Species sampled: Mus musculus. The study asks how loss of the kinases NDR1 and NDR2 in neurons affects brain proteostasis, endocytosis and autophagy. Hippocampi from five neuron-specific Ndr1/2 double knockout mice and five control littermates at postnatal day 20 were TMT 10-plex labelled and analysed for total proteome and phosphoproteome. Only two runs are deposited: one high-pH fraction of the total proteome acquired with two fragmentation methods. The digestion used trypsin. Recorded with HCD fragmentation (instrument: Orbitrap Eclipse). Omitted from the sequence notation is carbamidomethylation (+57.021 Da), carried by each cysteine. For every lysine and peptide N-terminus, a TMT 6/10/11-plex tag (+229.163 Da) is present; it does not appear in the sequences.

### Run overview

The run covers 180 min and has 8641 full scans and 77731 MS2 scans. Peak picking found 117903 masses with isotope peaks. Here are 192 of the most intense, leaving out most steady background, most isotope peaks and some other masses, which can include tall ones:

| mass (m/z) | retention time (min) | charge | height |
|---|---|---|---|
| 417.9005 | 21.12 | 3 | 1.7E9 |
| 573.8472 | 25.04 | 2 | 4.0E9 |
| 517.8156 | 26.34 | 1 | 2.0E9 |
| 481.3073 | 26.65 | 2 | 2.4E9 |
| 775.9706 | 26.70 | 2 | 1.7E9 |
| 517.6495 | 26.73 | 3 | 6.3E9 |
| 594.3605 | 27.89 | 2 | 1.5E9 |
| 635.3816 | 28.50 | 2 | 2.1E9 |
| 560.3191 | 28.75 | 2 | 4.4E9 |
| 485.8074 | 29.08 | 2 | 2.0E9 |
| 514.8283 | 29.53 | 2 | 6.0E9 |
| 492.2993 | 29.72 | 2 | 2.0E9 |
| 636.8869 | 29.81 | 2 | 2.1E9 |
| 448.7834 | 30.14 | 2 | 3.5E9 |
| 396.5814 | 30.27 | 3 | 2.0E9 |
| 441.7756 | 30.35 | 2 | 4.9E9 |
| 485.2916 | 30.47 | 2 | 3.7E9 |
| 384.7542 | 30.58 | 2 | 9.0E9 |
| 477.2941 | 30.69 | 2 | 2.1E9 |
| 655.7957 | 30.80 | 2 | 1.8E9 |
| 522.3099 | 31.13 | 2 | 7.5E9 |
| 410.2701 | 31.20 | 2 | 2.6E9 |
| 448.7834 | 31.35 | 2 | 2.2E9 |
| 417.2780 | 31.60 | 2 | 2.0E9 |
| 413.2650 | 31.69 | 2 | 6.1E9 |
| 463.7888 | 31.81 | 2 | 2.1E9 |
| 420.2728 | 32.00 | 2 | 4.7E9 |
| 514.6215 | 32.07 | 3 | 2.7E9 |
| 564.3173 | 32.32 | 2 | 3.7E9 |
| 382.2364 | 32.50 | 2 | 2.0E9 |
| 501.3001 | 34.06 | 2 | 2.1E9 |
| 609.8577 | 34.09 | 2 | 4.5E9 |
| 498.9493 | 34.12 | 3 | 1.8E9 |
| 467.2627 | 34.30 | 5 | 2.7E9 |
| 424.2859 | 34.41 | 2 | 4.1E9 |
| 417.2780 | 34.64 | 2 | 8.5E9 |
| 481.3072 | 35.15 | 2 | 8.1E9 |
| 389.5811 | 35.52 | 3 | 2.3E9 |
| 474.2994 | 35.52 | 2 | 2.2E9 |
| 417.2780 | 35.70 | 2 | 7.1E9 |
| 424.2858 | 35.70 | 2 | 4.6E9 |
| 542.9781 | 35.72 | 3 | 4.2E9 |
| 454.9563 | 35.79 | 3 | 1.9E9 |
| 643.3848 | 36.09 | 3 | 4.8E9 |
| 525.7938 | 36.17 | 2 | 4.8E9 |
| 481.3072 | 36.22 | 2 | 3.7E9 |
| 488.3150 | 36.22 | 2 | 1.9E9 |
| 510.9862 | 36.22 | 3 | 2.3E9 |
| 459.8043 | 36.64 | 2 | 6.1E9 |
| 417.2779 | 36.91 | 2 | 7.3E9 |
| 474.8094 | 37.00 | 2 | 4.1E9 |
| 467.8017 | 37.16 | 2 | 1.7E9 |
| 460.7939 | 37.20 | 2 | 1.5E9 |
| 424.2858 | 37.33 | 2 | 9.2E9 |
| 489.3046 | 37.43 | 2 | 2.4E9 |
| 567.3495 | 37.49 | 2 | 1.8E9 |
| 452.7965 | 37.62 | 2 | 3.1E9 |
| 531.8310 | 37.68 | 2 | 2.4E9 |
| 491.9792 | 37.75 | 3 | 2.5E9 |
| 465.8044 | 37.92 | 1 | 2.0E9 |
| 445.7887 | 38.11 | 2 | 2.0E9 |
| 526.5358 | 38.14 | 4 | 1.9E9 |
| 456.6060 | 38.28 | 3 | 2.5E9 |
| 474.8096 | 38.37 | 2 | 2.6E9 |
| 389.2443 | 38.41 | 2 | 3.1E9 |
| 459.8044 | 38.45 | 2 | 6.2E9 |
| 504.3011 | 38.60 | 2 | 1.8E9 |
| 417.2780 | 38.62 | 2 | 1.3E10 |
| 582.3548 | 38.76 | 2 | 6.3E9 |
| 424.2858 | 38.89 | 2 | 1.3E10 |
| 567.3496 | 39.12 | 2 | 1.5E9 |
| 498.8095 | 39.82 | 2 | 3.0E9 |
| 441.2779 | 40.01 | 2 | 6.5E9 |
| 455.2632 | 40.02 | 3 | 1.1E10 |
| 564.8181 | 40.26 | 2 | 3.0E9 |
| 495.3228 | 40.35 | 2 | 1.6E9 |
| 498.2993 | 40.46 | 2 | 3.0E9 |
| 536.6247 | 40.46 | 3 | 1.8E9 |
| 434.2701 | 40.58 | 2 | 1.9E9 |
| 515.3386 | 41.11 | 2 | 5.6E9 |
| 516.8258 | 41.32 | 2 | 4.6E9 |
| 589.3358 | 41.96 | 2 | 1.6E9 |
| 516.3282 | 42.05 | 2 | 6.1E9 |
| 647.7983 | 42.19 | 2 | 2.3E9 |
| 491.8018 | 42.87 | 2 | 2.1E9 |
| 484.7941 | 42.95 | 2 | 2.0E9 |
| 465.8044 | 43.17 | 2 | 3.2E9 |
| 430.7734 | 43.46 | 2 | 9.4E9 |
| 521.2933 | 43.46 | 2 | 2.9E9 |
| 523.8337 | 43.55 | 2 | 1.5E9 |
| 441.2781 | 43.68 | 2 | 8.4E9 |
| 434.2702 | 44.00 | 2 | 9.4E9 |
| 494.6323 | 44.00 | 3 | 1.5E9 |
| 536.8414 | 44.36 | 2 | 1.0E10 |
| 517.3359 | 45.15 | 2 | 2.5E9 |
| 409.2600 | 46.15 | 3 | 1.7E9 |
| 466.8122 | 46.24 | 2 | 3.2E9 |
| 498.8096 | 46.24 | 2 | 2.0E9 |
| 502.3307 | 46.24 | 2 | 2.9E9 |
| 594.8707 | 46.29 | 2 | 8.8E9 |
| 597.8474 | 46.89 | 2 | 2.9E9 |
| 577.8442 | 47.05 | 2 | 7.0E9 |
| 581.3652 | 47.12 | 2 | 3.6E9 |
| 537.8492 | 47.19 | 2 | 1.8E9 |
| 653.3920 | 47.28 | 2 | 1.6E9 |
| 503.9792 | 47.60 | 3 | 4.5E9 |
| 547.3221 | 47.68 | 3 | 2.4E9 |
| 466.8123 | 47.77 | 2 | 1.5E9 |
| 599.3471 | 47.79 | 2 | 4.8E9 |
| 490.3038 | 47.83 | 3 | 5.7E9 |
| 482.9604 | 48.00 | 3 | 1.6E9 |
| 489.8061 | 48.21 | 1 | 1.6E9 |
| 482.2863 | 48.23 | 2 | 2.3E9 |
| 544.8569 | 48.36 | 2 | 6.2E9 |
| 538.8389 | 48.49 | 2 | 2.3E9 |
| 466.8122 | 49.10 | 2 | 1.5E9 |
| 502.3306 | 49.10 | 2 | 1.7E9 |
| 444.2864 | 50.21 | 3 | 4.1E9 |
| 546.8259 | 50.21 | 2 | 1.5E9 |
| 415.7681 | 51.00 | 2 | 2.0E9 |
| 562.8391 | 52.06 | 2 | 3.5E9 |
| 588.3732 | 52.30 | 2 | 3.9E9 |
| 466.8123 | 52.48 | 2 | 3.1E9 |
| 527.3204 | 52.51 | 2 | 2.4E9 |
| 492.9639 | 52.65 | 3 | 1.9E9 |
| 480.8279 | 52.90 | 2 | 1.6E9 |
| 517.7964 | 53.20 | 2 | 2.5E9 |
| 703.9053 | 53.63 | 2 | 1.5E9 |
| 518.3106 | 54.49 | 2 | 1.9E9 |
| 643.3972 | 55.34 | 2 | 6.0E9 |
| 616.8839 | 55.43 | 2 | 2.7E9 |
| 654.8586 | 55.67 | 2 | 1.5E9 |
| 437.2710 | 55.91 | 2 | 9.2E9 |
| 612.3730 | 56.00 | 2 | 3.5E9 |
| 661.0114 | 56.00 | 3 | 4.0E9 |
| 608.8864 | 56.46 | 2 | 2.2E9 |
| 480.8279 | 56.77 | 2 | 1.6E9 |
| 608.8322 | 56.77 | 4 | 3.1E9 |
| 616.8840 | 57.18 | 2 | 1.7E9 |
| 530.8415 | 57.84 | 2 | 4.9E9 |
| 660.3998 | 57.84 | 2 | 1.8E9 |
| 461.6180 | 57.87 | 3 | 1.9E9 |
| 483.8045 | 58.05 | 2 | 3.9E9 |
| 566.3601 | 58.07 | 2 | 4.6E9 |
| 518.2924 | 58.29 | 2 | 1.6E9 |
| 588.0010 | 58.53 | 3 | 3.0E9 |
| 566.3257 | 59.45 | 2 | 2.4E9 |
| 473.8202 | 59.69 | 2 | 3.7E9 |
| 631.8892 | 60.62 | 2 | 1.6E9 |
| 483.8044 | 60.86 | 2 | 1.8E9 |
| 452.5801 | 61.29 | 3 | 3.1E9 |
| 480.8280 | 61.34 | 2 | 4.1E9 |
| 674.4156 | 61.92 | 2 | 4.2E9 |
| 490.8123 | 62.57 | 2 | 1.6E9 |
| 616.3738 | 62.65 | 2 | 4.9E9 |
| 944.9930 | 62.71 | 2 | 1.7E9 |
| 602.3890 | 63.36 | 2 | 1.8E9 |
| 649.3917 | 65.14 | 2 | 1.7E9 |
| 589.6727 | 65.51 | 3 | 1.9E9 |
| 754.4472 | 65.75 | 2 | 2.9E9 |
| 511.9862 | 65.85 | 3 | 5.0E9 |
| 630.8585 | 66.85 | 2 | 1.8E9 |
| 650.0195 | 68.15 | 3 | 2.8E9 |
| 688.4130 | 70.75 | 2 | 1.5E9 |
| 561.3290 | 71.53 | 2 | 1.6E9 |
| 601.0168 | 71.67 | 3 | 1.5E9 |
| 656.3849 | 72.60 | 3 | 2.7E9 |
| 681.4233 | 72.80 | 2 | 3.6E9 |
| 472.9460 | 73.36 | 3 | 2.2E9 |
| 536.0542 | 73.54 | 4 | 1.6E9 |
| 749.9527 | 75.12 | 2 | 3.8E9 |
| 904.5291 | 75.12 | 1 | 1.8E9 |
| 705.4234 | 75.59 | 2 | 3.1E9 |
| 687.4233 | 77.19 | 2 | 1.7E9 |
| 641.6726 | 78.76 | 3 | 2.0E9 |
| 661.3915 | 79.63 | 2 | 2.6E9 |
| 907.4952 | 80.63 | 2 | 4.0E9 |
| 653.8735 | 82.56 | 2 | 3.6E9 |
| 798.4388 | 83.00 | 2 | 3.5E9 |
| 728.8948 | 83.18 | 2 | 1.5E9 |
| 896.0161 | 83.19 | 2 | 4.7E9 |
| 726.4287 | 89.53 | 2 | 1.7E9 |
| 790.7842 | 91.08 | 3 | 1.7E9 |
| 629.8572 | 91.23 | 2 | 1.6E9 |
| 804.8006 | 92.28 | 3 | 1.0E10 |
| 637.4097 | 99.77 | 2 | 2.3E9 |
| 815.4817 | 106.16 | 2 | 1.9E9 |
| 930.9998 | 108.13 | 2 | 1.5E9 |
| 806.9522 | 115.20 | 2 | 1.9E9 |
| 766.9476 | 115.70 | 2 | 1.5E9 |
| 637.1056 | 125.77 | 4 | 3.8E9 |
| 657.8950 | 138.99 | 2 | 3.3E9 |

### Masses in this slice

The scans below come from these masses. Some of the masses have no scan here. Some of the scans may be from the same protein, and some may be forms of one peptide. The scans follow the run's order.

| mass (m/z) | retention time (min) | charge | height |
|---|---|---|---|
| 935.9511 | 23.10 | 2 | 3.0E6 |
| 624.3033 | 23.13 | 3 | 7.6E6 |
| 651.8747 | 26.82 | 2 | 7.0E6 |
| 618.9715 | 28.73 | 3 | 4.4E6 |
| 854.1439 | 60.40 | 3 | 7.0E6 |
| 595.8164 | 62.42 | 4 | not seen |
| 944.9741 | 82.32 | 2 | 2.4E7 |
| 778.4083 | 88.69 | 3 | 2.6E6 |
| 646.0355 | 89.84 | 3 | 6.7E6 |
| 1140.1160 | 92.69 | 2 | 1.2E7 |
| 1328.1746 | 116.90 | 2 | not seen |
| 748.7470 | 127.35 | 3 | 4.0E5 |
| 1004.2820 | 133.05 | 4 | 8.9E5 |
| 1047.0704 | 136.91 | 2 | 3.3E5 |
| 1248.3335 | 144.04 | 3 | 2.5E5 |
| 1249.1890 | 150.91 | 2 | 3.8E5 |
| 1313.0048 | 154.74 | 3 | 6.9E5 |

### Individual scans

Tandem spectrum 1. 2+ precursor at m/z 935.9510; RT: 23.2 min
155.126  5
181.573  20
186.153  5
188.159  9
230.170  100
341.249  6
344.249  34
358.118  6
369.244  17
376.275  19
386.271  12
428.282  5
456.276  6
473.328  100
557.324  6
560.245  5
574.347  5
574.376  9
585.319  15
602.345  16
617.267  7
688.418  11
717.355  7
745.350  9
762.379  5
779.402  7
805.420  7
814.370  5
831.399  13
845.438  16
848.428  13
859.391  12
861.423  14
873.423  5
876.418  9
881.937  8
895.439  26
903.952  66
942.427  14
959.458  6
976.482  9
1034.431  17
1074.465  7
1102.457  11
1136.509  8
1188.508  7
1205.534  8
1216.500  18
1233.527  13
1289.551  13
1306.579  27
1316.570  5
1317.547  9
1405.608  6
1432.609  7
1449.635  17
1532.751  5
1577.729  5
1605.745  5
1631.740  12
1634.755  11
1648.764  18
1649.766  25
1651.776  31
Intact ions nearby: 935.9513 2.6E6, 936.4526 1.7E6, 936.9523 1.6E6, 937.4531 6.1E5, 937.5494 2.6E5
Matches: {"RSECNM(ox)CNTPK": 0.99}
Fragment matches:
tag ion 230.170
y1 376.275
b1 386.271
b2-NH3 456.276
y2 473.328
a3 574.347
y3 574.376
b3-NH3 585.319
b3 602.345
y4 688.418
b4-NH3 745.350
b4 762.379
a5 848.428
b5-NH3 859.391
b5 876.418
prec-CH4SO++ 903.952
b6-CH4SO 959.458
b8-CH4SO 1233.527

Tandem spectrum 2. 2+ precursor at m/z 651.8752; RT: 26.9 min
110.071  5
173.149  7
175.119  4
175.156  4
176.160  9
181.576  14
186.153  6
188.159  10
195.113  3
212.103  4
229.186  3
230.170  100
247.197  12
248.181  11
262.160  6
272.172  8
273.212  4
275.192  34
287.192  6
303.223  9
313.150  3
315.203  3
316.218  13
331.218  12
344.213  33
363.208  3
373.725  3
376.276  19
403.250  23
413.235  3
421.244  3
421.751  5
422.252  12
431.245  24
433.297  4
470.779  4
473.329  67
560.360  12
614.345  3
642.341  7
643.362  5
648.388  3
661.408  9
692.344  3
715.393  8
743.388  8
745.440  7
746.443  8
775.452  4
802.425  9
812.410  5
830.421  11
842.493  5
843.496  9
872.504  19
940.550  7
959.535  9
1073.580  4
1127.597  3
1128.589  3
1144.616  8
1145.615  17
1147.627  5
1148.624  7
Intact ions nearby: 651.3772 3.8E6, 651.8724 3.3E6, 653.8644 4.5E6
Matches: {"NSPNTSPK": 0.99}
Fragment matches:
tag ion 230.170
internal-PNT 313.150
a1 316.218
b1 344.213
y1 376.276
a2 403.250
b2-H2O 413.235
b2 431.245
y2 473.329
y3 560.360
a4 614.345
b4 642.341
prec-NH3++ 643.362
y4 661.408
a5 715.393
b5 743.388
y5 775.452
a6 802.425
b6-H2O 812.410
b6 830.421
y6 872.504
y7 959.535

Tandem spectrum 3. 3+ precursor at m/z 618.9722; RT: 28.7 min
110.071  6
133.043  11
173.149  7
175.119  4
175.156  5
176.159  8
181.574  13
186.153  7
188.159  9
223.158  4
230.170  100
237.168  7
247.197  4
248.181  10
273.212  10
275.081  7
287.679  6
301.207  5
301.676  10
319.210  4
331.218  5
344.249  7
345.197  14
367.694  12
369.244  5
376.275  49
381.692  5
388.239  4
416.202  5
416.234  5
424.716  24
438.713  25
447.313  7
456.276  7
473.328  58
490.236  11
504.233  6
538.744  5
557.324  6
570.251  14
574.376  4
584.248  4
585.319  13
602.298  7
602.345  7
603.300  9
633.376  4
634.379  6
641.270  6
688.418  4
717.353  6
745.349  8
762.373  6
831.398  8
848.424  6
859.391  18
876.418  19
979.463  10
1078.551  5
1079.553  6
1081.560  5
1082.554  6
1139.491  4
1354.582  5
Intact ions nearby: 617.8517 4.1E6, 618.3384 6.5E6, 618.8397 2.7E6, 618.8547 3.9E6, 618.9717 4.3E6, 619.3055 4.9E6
Relative to scan 1, this peptide measures about 15.99 Da lighter. The peaks in common include that scan's b3, b4, b5, y1, y2, y3 and y4.
Matches: {"RSECNMCNTPK": 0.99}
Fragment matches:
imm(C(cam)) 133.043
tag ion 230.170
y2++ 237.168
b3++ 301.676
y1 376.275
b4++ 381.692
b5++ 438.713
b2-NH3 456.276
y2 473.328
b6++ 504.233
y3 574.376
b7++ 584.248
b3-NH3 585.319
b3 602.345
b8++ 641.270
y4 688.418
b4-NH3 745.349
b4 762.373
a5 848.424
b5-NH3 859.391
b5 876.418

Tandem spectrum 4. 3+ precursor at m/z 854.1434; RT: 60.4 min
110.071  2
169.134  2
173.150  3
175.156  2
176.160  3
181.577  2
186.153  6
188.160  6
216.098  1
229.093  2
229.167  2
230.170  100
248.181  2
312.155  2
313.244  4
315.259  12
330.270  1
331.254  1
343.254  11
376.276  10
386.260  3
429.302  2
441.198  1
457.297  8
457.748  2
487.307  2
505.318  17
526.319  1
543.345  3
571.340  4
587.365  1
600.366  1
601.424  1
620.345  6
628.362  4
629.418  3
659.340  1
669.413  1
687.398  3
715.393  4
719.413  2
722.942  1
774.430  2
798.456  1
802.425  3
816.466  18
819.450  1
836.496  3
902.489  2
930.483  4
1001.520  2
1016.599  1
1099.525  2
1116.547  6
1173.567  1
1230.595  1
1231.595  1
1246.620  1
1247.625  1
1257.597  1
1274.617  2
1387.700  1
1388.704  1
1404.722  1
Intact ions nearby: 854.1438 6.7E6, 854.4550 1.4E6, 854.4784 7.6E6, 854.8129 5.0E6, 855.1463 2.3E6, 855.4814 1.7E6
Matches: {"INNGSSQADGTLKPVDEK": 0.99}
Fragment matches:
internal-SQ 216.098
internal-NN 229.093
tag ion 230.170
internal-PVD 312.155
a1 315.259
b1 343.254
y1 376.276
a2 429.302
internal-PVDE 441.198
b2 457.297
y2-H2O 487.307
y2 505.318
a3 543.345
b3 571.340
y6++ 587.365
a4 600.366
y3 620.345
b4 628.362
internal-GTLK 629.418
internal-KPVD 669.413
a5 687.398
b5 715.393
y4 719.413
y9++ 722.942
a6 774.430
y5-H2O 798.456
b6 802.425
y5 816.466
a7 902.489
b7 930.483
b8 1001.520
b9-NH3 1099.525
b9 1116.547
b10 1173.567
a11 1246.620
a11 13C 1247.625
b11-NH3 1257.597
b11 1274.617
b12 1387.700
b12 13C 1388.704

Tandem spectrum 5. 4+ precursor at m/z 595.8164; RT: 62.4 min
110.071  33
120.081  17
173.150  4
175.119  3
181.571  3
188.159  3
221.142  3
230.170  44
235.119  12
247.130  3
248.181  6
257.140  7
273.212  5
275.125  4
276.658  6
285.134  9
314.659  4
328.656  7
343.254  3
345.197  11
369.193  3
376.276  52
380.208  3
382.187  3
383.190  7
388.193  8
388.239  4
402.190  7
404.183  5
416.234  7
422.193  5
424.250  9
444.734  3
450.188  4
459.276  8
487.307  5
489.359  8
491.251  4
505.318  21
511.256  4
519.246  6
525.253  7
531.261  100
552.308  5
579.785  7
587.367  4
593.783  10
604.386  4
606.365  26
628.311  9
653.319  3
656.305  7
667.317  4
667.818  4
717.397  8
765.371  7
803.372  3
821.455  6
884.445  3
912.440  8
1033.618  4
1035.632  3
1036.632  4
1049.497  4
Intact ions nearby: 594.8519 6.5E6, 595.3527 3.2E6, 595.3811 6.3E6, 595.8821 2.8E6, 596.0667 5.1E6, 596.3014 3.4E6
Matches: {"DADPHFHHFLLSQTEK": 0.99}
Fragment matches:
imm(H) 110.071
imm(F) 120.081
tag ion 230.170
internal-PH 235.119
internal-HH-CO 247.130
internal-HF-CO 257.140
internal-HH 275.125
internal-HF 285.134
b1 345.197
y1 376.276
internal-PHF 382.187
b5++ 383.190
a2 388.239
b2 416.234
internal-HFH 422.193
y2-H2O 487.307
y2 505.318
internal-PHFH 519.246
b7++ 525.253
b3 531.261
b8++ 593.783
y3 606.365
b4 628.311
internal-PHFHH 656.305
b9++ 667.317
b9++ 13C 667.818
y4-NH3 717.397
b5 765.371
internal-PHFHHF 803.372
y5 821.455
a6 884.445
b6 912.440
b7 1049.497

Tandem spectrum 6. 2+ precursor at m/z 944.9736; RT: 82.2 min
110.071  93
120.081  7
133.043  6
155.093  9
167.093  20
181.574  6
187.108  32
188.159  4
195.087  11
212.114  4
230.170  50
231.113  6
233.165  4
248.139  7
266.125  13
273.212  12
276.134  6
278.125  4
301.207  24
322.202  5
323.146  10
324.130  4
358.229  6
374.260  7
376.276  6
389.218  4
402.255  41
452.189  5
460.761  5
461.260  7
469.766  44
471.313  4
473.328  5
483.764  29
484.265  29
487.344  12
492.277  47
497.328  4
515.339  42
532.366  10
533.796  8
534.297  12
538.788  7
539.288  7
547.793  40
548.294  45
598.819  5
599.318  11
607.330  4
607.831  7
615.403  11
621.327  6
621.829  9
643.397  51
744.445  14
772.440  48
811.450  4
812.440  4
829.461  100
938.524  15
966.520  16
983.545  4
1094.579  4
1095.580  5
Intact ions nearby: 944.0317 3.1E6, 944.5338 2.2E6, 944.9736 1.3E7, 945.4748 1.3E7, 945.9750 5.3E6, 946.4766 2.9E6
Matches: {"ATLQEGHQFLCSTPA": 0.99}
Fragment matches:
imm(H) 110.071
imm(F) 120.081
imm(C(cam)) 133.043
internal-GH-CO 167.093
y2 187.108
internal-GH 195.087
tag ion 230.170
internal-QF-CO 248.139
internal-HQ 266.125
a1 273.212
internal-QF 276.134
b1 301.207
internal-GHQ 323.146
internal-EGH 324.130
a2 374.260
internal-QFL 389.218
b2 402.255
internal-QEGH 452.189
b7++ 483.764
b7++ 13C 484.265
a3 487.344
b3-H2O 497.328
b3 515.339
b8-H2O++ 538.788
b8-H2O++ 13C 539.288
b8++ 547.793
b8++ 13C 548.294
a4 615.403
b9++ 621.327
b4 643.397
a5 744.445
b5 772.440
b6-H2O 811.450
b6-NH3 812.440
b6 829.461
a7 938.524
b7 966.520
b8 1094.579
b8 13C 1095.580

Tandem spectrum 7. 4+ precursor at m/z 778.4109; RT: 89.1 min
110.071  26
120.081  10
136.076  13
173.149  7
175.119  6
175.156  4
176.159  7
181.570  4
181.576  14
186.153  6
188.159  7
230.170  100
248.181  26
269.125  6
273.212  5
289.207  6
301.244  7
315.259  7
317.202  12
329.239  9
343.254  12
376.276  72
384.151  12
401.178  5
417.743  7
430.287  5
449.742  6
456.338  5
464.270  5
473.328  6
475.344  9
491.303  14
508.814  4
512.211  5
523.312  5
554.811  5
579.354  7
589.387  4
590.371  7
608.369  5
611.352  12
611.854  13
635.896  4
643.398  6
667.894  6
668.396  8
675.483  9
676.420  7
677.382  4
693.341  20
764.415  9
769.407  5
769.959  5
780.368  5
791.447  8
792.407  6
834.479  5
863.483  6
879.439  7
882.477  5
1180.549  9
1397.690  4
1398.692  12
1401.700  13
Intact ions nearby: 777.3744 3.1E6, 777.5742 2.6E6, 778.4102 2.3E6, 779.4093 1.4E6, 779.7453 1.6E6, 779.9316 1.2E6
Matches: {"LM(ox)RHDPLLIPGNDQIDNMDSNVK with an M+1 precursor": 0.85}
Fragment matches:
imm(H) 110.071
tag ion 230.170
internal-PGN 269.125
a1 315.259
b1 343.254
y1 376.276
internal-PGND 384.151
b5++ 449.742
y2 475.344
internal-PGNDQ 512.211
b7++ 554.811
y3 589.387
b8++ 611.352
b8++ 13C 611.854
b9++ 667.894
b9++ 13C 668.396
y4 676.420
y5 791.447
b5-CH4SO 834.479

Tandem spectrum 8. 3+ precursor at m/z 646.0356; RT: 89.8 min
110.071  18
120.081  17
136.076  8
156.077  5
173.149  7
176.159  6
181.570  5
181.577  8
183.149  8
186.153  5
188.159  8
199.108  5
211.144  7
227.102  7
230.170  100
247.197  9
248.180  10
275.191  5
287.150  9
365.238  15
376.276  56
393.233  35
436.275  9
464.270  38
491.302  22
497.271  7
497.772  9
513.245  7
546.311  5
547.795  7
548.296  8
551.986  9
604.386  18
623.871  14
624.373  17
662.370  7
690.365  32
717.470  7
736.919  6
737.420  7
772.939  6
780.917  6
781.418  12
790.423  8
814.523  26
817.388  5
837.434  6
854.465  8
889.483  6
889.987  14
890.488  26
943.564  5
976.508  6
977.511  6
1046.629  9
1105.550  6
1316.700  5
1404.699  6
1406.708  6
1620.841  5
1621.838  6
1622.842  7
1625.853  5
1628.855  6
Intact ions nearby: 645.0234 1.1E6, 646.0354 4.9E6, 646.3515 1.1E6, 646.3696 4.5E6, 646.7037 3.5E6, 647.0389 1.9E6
Matches: {"YAPEFREPLIDK": 0.99}
Fragment matches:
imm(F) 120.081
imm(Y) 136.076
internal-PL-CO 183.149
internal-PE-CO 199.108
internal-PL 211.144
internal-PE 227.102
tag ion 230.170
a1 365.238
y1 376.276
b1 393.233
a2 436.275
b2 464.270
y2 491.302
b6++ 497.271
y3 604.386
y8++ 623.871
y8++ 13C 624.373
a4 662.370
b4 690.365
y4 717.470
y10++ 736.919
y10++ 13C 737.420
b11++ 780.917
b11++ 13C 781.418
y5 814.523
b5 837.434
y6 943.564
b6-NH3 976.508
b6-NH3 13C 977.511
b7-NH3 1105.550

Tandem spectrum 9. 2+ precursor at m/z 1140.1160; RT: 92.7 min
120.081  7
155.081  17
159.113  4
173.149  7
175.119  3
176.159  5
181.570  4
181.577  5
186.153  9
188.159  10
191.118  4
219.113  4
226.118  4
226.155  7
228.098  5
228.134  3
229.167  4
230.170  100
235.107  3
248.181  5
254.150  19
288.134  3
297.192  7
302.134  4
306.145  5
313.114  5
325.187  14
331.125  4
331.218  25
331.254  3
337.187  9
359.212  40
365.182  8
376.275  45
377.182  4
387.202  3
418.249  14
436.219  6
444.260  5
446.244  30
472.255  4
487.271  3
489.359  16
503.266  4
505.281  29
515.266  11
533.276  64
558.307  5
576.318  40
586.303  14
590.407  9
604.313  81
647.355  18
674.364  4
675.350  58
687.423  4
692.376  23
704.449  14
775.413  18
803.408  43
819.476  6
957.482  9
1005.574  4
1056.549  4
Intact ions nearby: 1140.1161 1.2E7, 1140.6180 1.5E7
Matches: {"ESSAAQPGVAFSVDNTIK": 0.99}
Fragment matches:
imm(F) 120.081
internal-PG 155.081
internal-AF-CO 191.118
internal-AF 219.113
internal-QP 226.118
internal-GVA 228.134
tag ion 230.170
internal-FS 235.107
internal-PGV 254.150
internal-AFS-H2O 288.134
internal-SVD 302.134
internal-AFS 306.145
internal-DNT-H2O 313.114
internal-PGVA 325.187
internal-DNT 331.125
a1 331.218
b1 359.212
y1 376.275
a2 418.249
b2 446.244
internal-PGVAF 472.255
y2 489.359
a3 505.281
b3-H2O 515.266
b3 533.276
a4 576.318
b4-H2O 586.303
y3 590.407
b4 604.313
a5 647.355
b5 675.350
y4-NH3 687.423
y4 704.449
a6 775.413
b6 803.408
y5 819.476
b8 957.482
y7 1005.574
b9 1056.549

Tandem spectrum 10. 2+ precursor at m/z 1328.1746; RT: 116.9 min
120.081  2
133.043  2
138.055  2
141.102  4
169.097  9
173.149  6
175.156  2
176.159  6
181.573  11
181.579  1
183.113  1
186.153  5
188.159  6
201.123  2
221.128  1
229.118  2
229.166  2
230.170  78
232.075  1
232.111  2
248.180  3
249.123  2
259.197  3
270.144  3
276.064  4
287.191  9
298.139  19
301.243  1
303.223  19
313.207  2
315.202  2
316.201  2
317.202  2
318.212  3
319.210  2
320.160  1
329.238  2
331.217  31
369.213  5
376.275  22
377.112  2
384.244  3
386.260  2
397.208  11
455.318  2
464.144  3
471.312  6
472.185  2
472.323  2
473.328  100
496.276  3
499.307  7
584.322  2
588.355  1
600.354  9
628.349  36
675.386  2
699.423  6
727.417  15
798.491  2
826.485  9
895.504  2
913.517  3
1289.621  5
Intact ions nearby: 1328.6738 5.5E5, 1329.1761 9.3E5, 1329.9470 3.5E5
Matches: {"TPAEVVSTCDITFACVSDPK": 0.99}
Fragment matches:
imm(F) 120.081
imm(C(cam)) 133.043
internal-PA-CO 141.102
internal-PA 169.097
internal-EV-CO 201.123
internal-TF-CO 221.128
internal-EV 229.118
tag ion 230.170
internal-AC 232.075
internal-TF 249.123
internal-CD 276.064
internal-PAE 298.139
a1 303.223
internal-TFA 320.160
b1 331.217
y1 376.275
internal-TCD 377.112
internal-PAEV 397.208
y2-H2O 455.318
internal-STCD 464.144
a3 471.312
y2 473.328
internal-PAEVV 496.276
b3 499.307
y3 588.355
a4 600.354
b4 628.349
y4 675.386
a5 699.423
b5 727.417
a6 798.491
b6 826.485
b7-H2O 895.504
b7 913.517
b10 1289.621

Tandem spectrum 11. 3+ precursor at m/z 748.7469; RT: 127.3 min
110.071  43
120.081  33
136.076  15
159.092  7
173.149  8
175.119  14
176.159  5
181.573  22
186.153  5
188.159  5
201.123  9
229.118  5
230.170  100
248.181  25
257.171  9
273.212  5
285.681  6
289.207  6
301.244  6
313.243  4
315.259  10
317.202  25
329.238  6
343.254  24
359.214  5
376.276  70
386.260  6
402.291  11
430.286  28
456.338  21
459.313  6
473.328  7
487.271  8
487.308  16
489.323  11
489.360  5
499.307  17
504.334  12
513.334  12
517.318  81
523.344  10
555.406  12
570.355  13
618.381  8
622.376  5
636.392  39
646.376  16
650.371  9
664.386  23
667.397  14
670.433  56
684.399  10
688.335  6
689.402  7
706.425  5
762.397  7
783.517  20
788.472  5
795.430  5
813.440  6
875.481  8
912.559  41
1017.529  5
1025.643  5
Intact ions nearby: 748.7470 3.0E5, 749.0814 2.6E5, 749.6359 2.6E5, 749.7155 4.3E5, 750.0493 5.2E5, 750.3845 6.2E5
Matches: {"LLVDLELSDGFENGHK": 0.99}
Fragment matches:
imm(H) 110.071
imm(F) 120.081
tag ion 230.170
y2++ 257.171
y3++ 285.681
a1 315.259
b1 343.254
y1 376.276
b2 456.338
y2 513.334
b3 555.406
y3 570.355
b4 670.433
y4 684.399
b5 783.517
y5-H2O 795.430
y5 813.440
b6 912.559
y7 1017.529
b7 1025.643

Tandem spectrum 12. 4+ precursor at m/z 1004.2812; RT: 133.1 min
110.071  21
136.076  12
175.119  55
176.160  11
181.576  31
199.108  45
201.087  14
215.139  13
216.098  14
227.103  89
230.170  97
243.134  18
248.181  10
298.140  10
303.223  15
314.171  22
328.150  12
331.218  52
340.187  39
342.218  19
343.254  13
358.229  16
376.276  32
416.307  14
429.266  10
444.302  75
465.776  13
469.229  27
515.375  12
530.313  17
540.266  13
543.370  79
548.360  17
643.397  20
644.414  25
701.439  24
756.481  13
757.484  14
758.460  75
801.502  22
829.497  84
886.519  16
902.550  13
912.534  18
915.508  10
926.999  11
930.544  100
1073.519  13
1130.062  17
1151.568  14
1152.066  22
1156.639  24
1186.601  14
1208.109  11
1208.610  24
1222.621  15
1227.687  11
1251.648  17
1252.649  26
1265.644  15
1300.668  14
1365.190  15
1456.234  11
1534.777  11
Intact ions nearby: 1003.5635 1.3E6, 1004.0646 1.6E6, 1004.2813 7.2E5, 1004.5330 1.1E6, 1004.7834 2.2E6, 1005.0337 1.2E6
Matches: {"TLVTGGATPELEALIAEENALRGGYSTPQTLANRDR": 0.90}
Fragment matches:
imm(Y) 136.076
y1 175.119
internal-TP 199.108
internal-EA 201.087
internal-TL 215.139
internal-TGG 216.098
internal-PE 227.103
tag ion 230.170
internal-EL 243.134
a1 303.223
internal-LEA 314.171
internal-TPE 328.150
b1 331.218
internal-PEL 340.187
a2 416.307
b2 444.302
internal-PELE 469.229
a3 515.375
internal-PELEA 540.266
b3 543.370
b4 644.414
b5 701.439
b6 758.460
a7 801.502
b7 829.497
a8 902.550
b8-H2O 912.534
b8 930.544
y21-NH3++ 1151.568
y21-NH3++ 13C 1152.066
b10 1156.639
y22-NH3++ 1208.109
y22-NH3++ 13C 1208.610
Further peaks fit a co-eluting peptide: QATLIPDDLFDATK/2 at m/z 1003.57, with y1 376.276, b2 429.266, b3 530.313, y3 548.360, b4 643.397, b5 756.481

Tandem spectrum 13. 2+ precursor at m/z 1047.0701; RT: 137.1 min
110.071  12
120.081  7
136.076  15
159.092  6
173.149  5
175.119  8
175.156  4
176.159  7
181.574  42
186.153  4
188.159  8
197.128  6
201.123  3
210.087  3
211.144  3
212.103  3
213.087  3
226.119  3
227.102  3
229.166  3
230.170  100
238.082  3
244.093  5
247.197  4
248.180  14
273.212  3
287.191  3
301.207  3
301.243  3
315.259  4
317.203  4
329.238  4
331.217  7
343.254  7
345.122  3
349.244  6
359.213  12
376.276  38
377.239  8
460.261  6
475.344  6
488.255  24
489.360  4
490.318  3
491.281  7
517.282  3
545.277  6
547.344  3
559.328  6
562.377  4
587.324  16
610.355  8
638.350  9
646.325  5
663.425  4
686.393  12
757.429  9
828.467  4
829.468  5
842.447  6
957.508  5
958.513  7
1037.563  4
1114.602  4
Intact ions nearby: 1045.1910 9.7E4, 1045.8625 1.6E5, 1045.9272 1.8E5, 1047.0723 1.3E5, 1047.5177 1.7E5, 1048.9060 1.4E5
Matches: {"EEVVAAEVGWMTSVK": 0.99}
Fragment matches:
imm(W) 159.092
tag ion 230.170
a1 331.217
b1 359.213
y1 376.276
a2 460.261
y2 475.344
b2 488.255
a3 559.328
y3 562.377
b3 587.324
y4 663.425
b4 686.393
b5 757.429
b6 828.467
b7 957.508
y7 1037.563

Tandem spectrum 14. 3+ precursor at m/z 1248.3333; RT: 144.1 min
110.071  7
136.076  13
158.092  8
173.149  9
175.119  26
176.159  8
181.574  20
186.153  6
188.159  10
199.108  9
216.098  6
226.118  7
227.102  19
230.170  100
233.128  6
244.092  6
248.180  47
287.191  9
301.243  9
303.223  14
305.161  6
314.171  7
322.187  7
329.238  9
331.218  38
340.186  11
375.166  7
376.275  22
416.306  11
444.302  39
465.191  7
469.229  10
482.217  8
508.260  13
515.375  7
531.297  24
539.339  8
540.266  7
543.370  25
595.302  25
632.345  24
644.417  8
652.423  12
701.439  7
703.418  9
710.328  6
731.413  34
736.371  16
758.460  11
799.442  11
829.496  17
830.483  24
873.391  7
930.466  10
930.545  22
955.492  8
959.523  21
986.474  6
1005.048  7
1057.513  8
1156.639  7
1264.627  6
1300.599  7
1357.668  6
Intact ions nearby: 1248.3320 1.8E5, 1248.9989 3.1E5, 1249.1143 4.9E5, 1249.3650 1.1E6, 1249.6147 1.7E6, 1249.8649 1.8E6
Against scan 12, the neutral mass is about 271.12 Da lighter. Recurring here: scan 12's b3, b4, b5, b6, b7, b8, b10 and y1.
Matches: {"TLVTGGATPELEALIAEENALRGGYSTPQTLANR": 0.90}
Fragment matches:
imm(Y) 136.076
y1-NH3 158.092
y1 175.119
internal-TGG 216.098
tag ion 230.170
a1 303.223
internal-LEA 314.171
b1 331.218
internal-PEL 340.186
a2 416.306
b2 444.302
internal-PELE 469.229
a3 515.375
internal-PELEA 540.266
b3 543.370
y11-H2O++ 595.302
b4 644.417
b5 701.439
b6 758.460
y7 799.442
b7 829.496
b8 930.545
b10 1156.639
y12 1264.627

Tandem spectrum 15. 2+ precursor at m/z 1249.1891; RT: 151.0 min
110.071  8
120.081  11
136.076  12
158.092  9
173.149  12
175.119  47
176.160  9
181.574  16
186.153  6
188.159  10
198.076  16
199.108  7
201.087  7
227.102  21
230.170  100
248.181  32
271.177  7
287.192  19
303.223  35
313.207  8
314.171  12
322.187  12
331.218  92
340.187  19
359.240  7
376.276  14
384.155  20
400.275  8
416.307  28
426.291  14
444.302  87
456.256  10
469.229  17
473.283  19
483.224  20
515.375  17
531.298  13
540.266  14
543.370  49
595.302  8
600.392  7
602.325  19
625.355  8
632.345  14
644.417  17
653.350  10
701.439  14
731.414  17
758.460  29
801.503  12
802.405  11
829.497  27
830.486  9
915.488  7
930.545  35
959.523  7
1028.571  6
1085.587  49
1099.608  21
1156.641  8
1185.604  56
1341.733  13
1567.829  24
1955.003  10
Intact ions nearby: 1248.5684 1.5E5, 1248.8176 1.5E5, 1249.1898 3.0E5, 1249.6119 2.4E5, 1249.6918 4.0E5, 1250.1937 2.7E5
Against scan 14, the neutral mass is about 1245.61 Da lighter. Shared peaks include scan 14's b3, b4, b5, b6, b7, b8, b10 and y1.
Matches: {"TLVTGGATPELEALIAEENALR": 0.99}
Fragment matches:
y1-NH3 158.092
y1 175.119
internal-TP 199.108
internal-EA 201.087
internal-PE 227.102
tag ion 230.170
y2-NH3 271.177
a1 303.223
internal-LEA 314.171
b1 331.218
internal-PEL 340.187
y3 359.240
a2 416.307
b2-H2O 426.291
b2 444.302
y4-NH3 456.256
internal-PELE 469.229
y4 473.283
a3 515.375
internal-PELEA 540.266
b3 543.370
y5 602.325
b4 644.417
internal-PELEAL 653.350
b5 701.439
b6 758.460
a7 801.503
y7 802.405
b7 829.497
y8 915.488
b8 930.545
y9 1028.571
y10 1099.608
b10 1156.641
y12 1341.733
y14 1567.829
y19 1955.003

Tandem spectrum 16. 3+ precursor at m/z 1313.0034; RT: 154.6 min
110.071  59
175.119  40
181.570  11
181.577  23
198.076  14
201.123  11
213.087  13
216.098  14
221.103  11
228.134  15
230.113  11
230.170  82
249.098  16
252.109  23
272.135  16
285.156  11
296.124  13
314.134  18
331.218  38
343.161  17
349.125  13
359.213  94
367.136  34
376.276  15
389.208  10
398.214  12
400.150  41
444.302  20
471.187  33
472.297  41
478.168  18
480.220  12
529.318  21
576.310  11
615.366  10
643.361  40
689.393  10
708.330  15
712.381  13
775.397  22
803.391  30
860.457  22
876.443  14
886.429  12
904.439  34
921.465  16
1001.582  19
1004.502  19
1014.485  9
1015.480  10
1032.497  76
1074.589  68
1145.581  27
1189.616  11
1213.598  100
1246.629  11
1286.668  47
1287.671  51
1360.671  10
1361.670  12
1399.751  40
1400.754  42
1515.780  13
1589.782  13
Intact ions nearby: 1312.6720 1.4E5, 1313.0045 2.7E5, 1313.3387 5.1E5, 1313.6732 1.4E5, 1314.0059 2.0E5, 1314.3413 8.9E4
Matches: {"EIGNCTQITNLDLQHNDLLDLPDTIGNLSSLNR with an M+1 precursor": 0.95}
Fragment matches:
imm(H) 110.071
y1 175.119
internal-LS 201.123
internal-PD 213.087
internal-TN 216.098
internal-NL 228.134
internal-TQ 230.113
tag ion 230.170
internal-HN 252.109
y2-NH3 272.135
internal-IGN 285.156
internal-PDT-H2O 296.124
internal-PDT 314.134
a1 331.218
internal-NLD 343.161
b1 359.213
internal-HND 367.136
a2 444.302
b2 472.297
internal-HNDL 480.220
b3 529.318
y5 576.310
a4 615.366
b4 643.361
y6 689.393
a5 775.397
b5 803.391
y8 860.457
a6 876.443
b6-H2O 886.429
b6 904.439
a7 1004.502
b7-H2O 1014.485
b7-H2O 13C 1015.480
b7 1032.497
y10 1074.589
b8 1145.581
y11 1189.616
b9 1246.629
y12 1286.668
y12 13C 1287.671
b10 1360.671
b10 13C 1361.670
y13 1399.751
y13 13C 1400.754

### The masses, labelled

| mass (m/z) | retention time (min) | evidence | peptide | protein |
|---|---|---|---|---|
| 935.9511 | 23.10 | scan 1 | RSECNM(ox)CNTPK | Zranb2 |
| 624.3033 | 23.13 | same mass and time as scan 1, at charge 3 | RSECNM(ox)CNTPK | Zranb2 |
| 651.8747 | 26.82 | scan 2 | NSPNTSPK | Kcnma1 |
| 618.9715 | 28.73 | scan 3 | RSECNMCNTPK | Zranb2 |
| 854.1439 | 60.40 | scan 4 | INNGSSQADGTLKPVDEK | Kcnma1 |
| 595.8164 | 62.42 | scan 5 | DADPHFHHFLLSQTEK | Glyr1 |
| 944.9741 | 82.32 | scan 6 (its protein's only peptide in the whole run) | ATLQEGHQFLCSTPA | Nudt2 (rests on one peptide) |
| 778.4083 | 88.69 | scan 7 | LM(ox)RHDPLLIPGNDQIDNMDSNVK with an M+1 precursor | Kcnma1 |
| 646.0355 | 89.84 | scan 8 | YAPEFREPLIDK | Mrps7 |
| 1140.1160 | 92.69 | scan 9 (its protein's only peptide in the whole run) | ESSAAQPGVAFSVDNTIK | Shoc2 (rests on one peptide) |
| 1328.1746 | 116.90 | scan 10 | TPAEVVSTCDITFACVSDPK | Glyr1 |
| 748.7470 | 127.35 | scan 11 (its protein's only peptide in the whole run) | LLVDLELSDGFENGHK | Tor1aip2 (rests on one peptide) |
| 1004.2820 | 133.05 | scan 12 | TLVTGGATPELEALIAEENALRGGYSTPQTLANRDR | Kcnma1 |
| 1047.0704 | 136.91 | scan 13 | EEVVAAEVGWMTSVK | Kcnma1 |
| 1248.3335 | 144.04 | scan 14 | TLVTGGATPELEALIAEENALRGGYSTPQTLANR | Kcnma1 |
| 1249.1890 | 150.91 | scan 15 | TLVTGGATPELEALIAEENALR | Kcnma1 |
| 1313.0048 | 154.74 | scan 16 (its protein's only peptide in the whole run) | EIGNCTQITNLDLQHNDLLDLPDTIGNLSSLNR with an M+1 precursor | Shoc2 (rests on one peptide) |

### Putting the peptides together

- Scans 2, 4, 7, 12, 13, 14 and 15: 7 peptides of Calcium-activated potassium channel subunit alpha-1 (Kcnma1, Q08460). These scans cover residues 131-163, 723-753 and 1035-1070 of its 1209 residues.
- Scans 5 and 10: 2 peptides of Cytokine-like nuclear factor N-PAC (Glyr1, Q922P9). These scans cover residues 211-226 and 309-328 of its 546 residues.
- Scans 9 and 16: 2 peptides of Leucine-rich repeat protein SHOC-2 (Shoc2, O88520). These scans cover residues 56-73 and 256-288 of its 582 residues.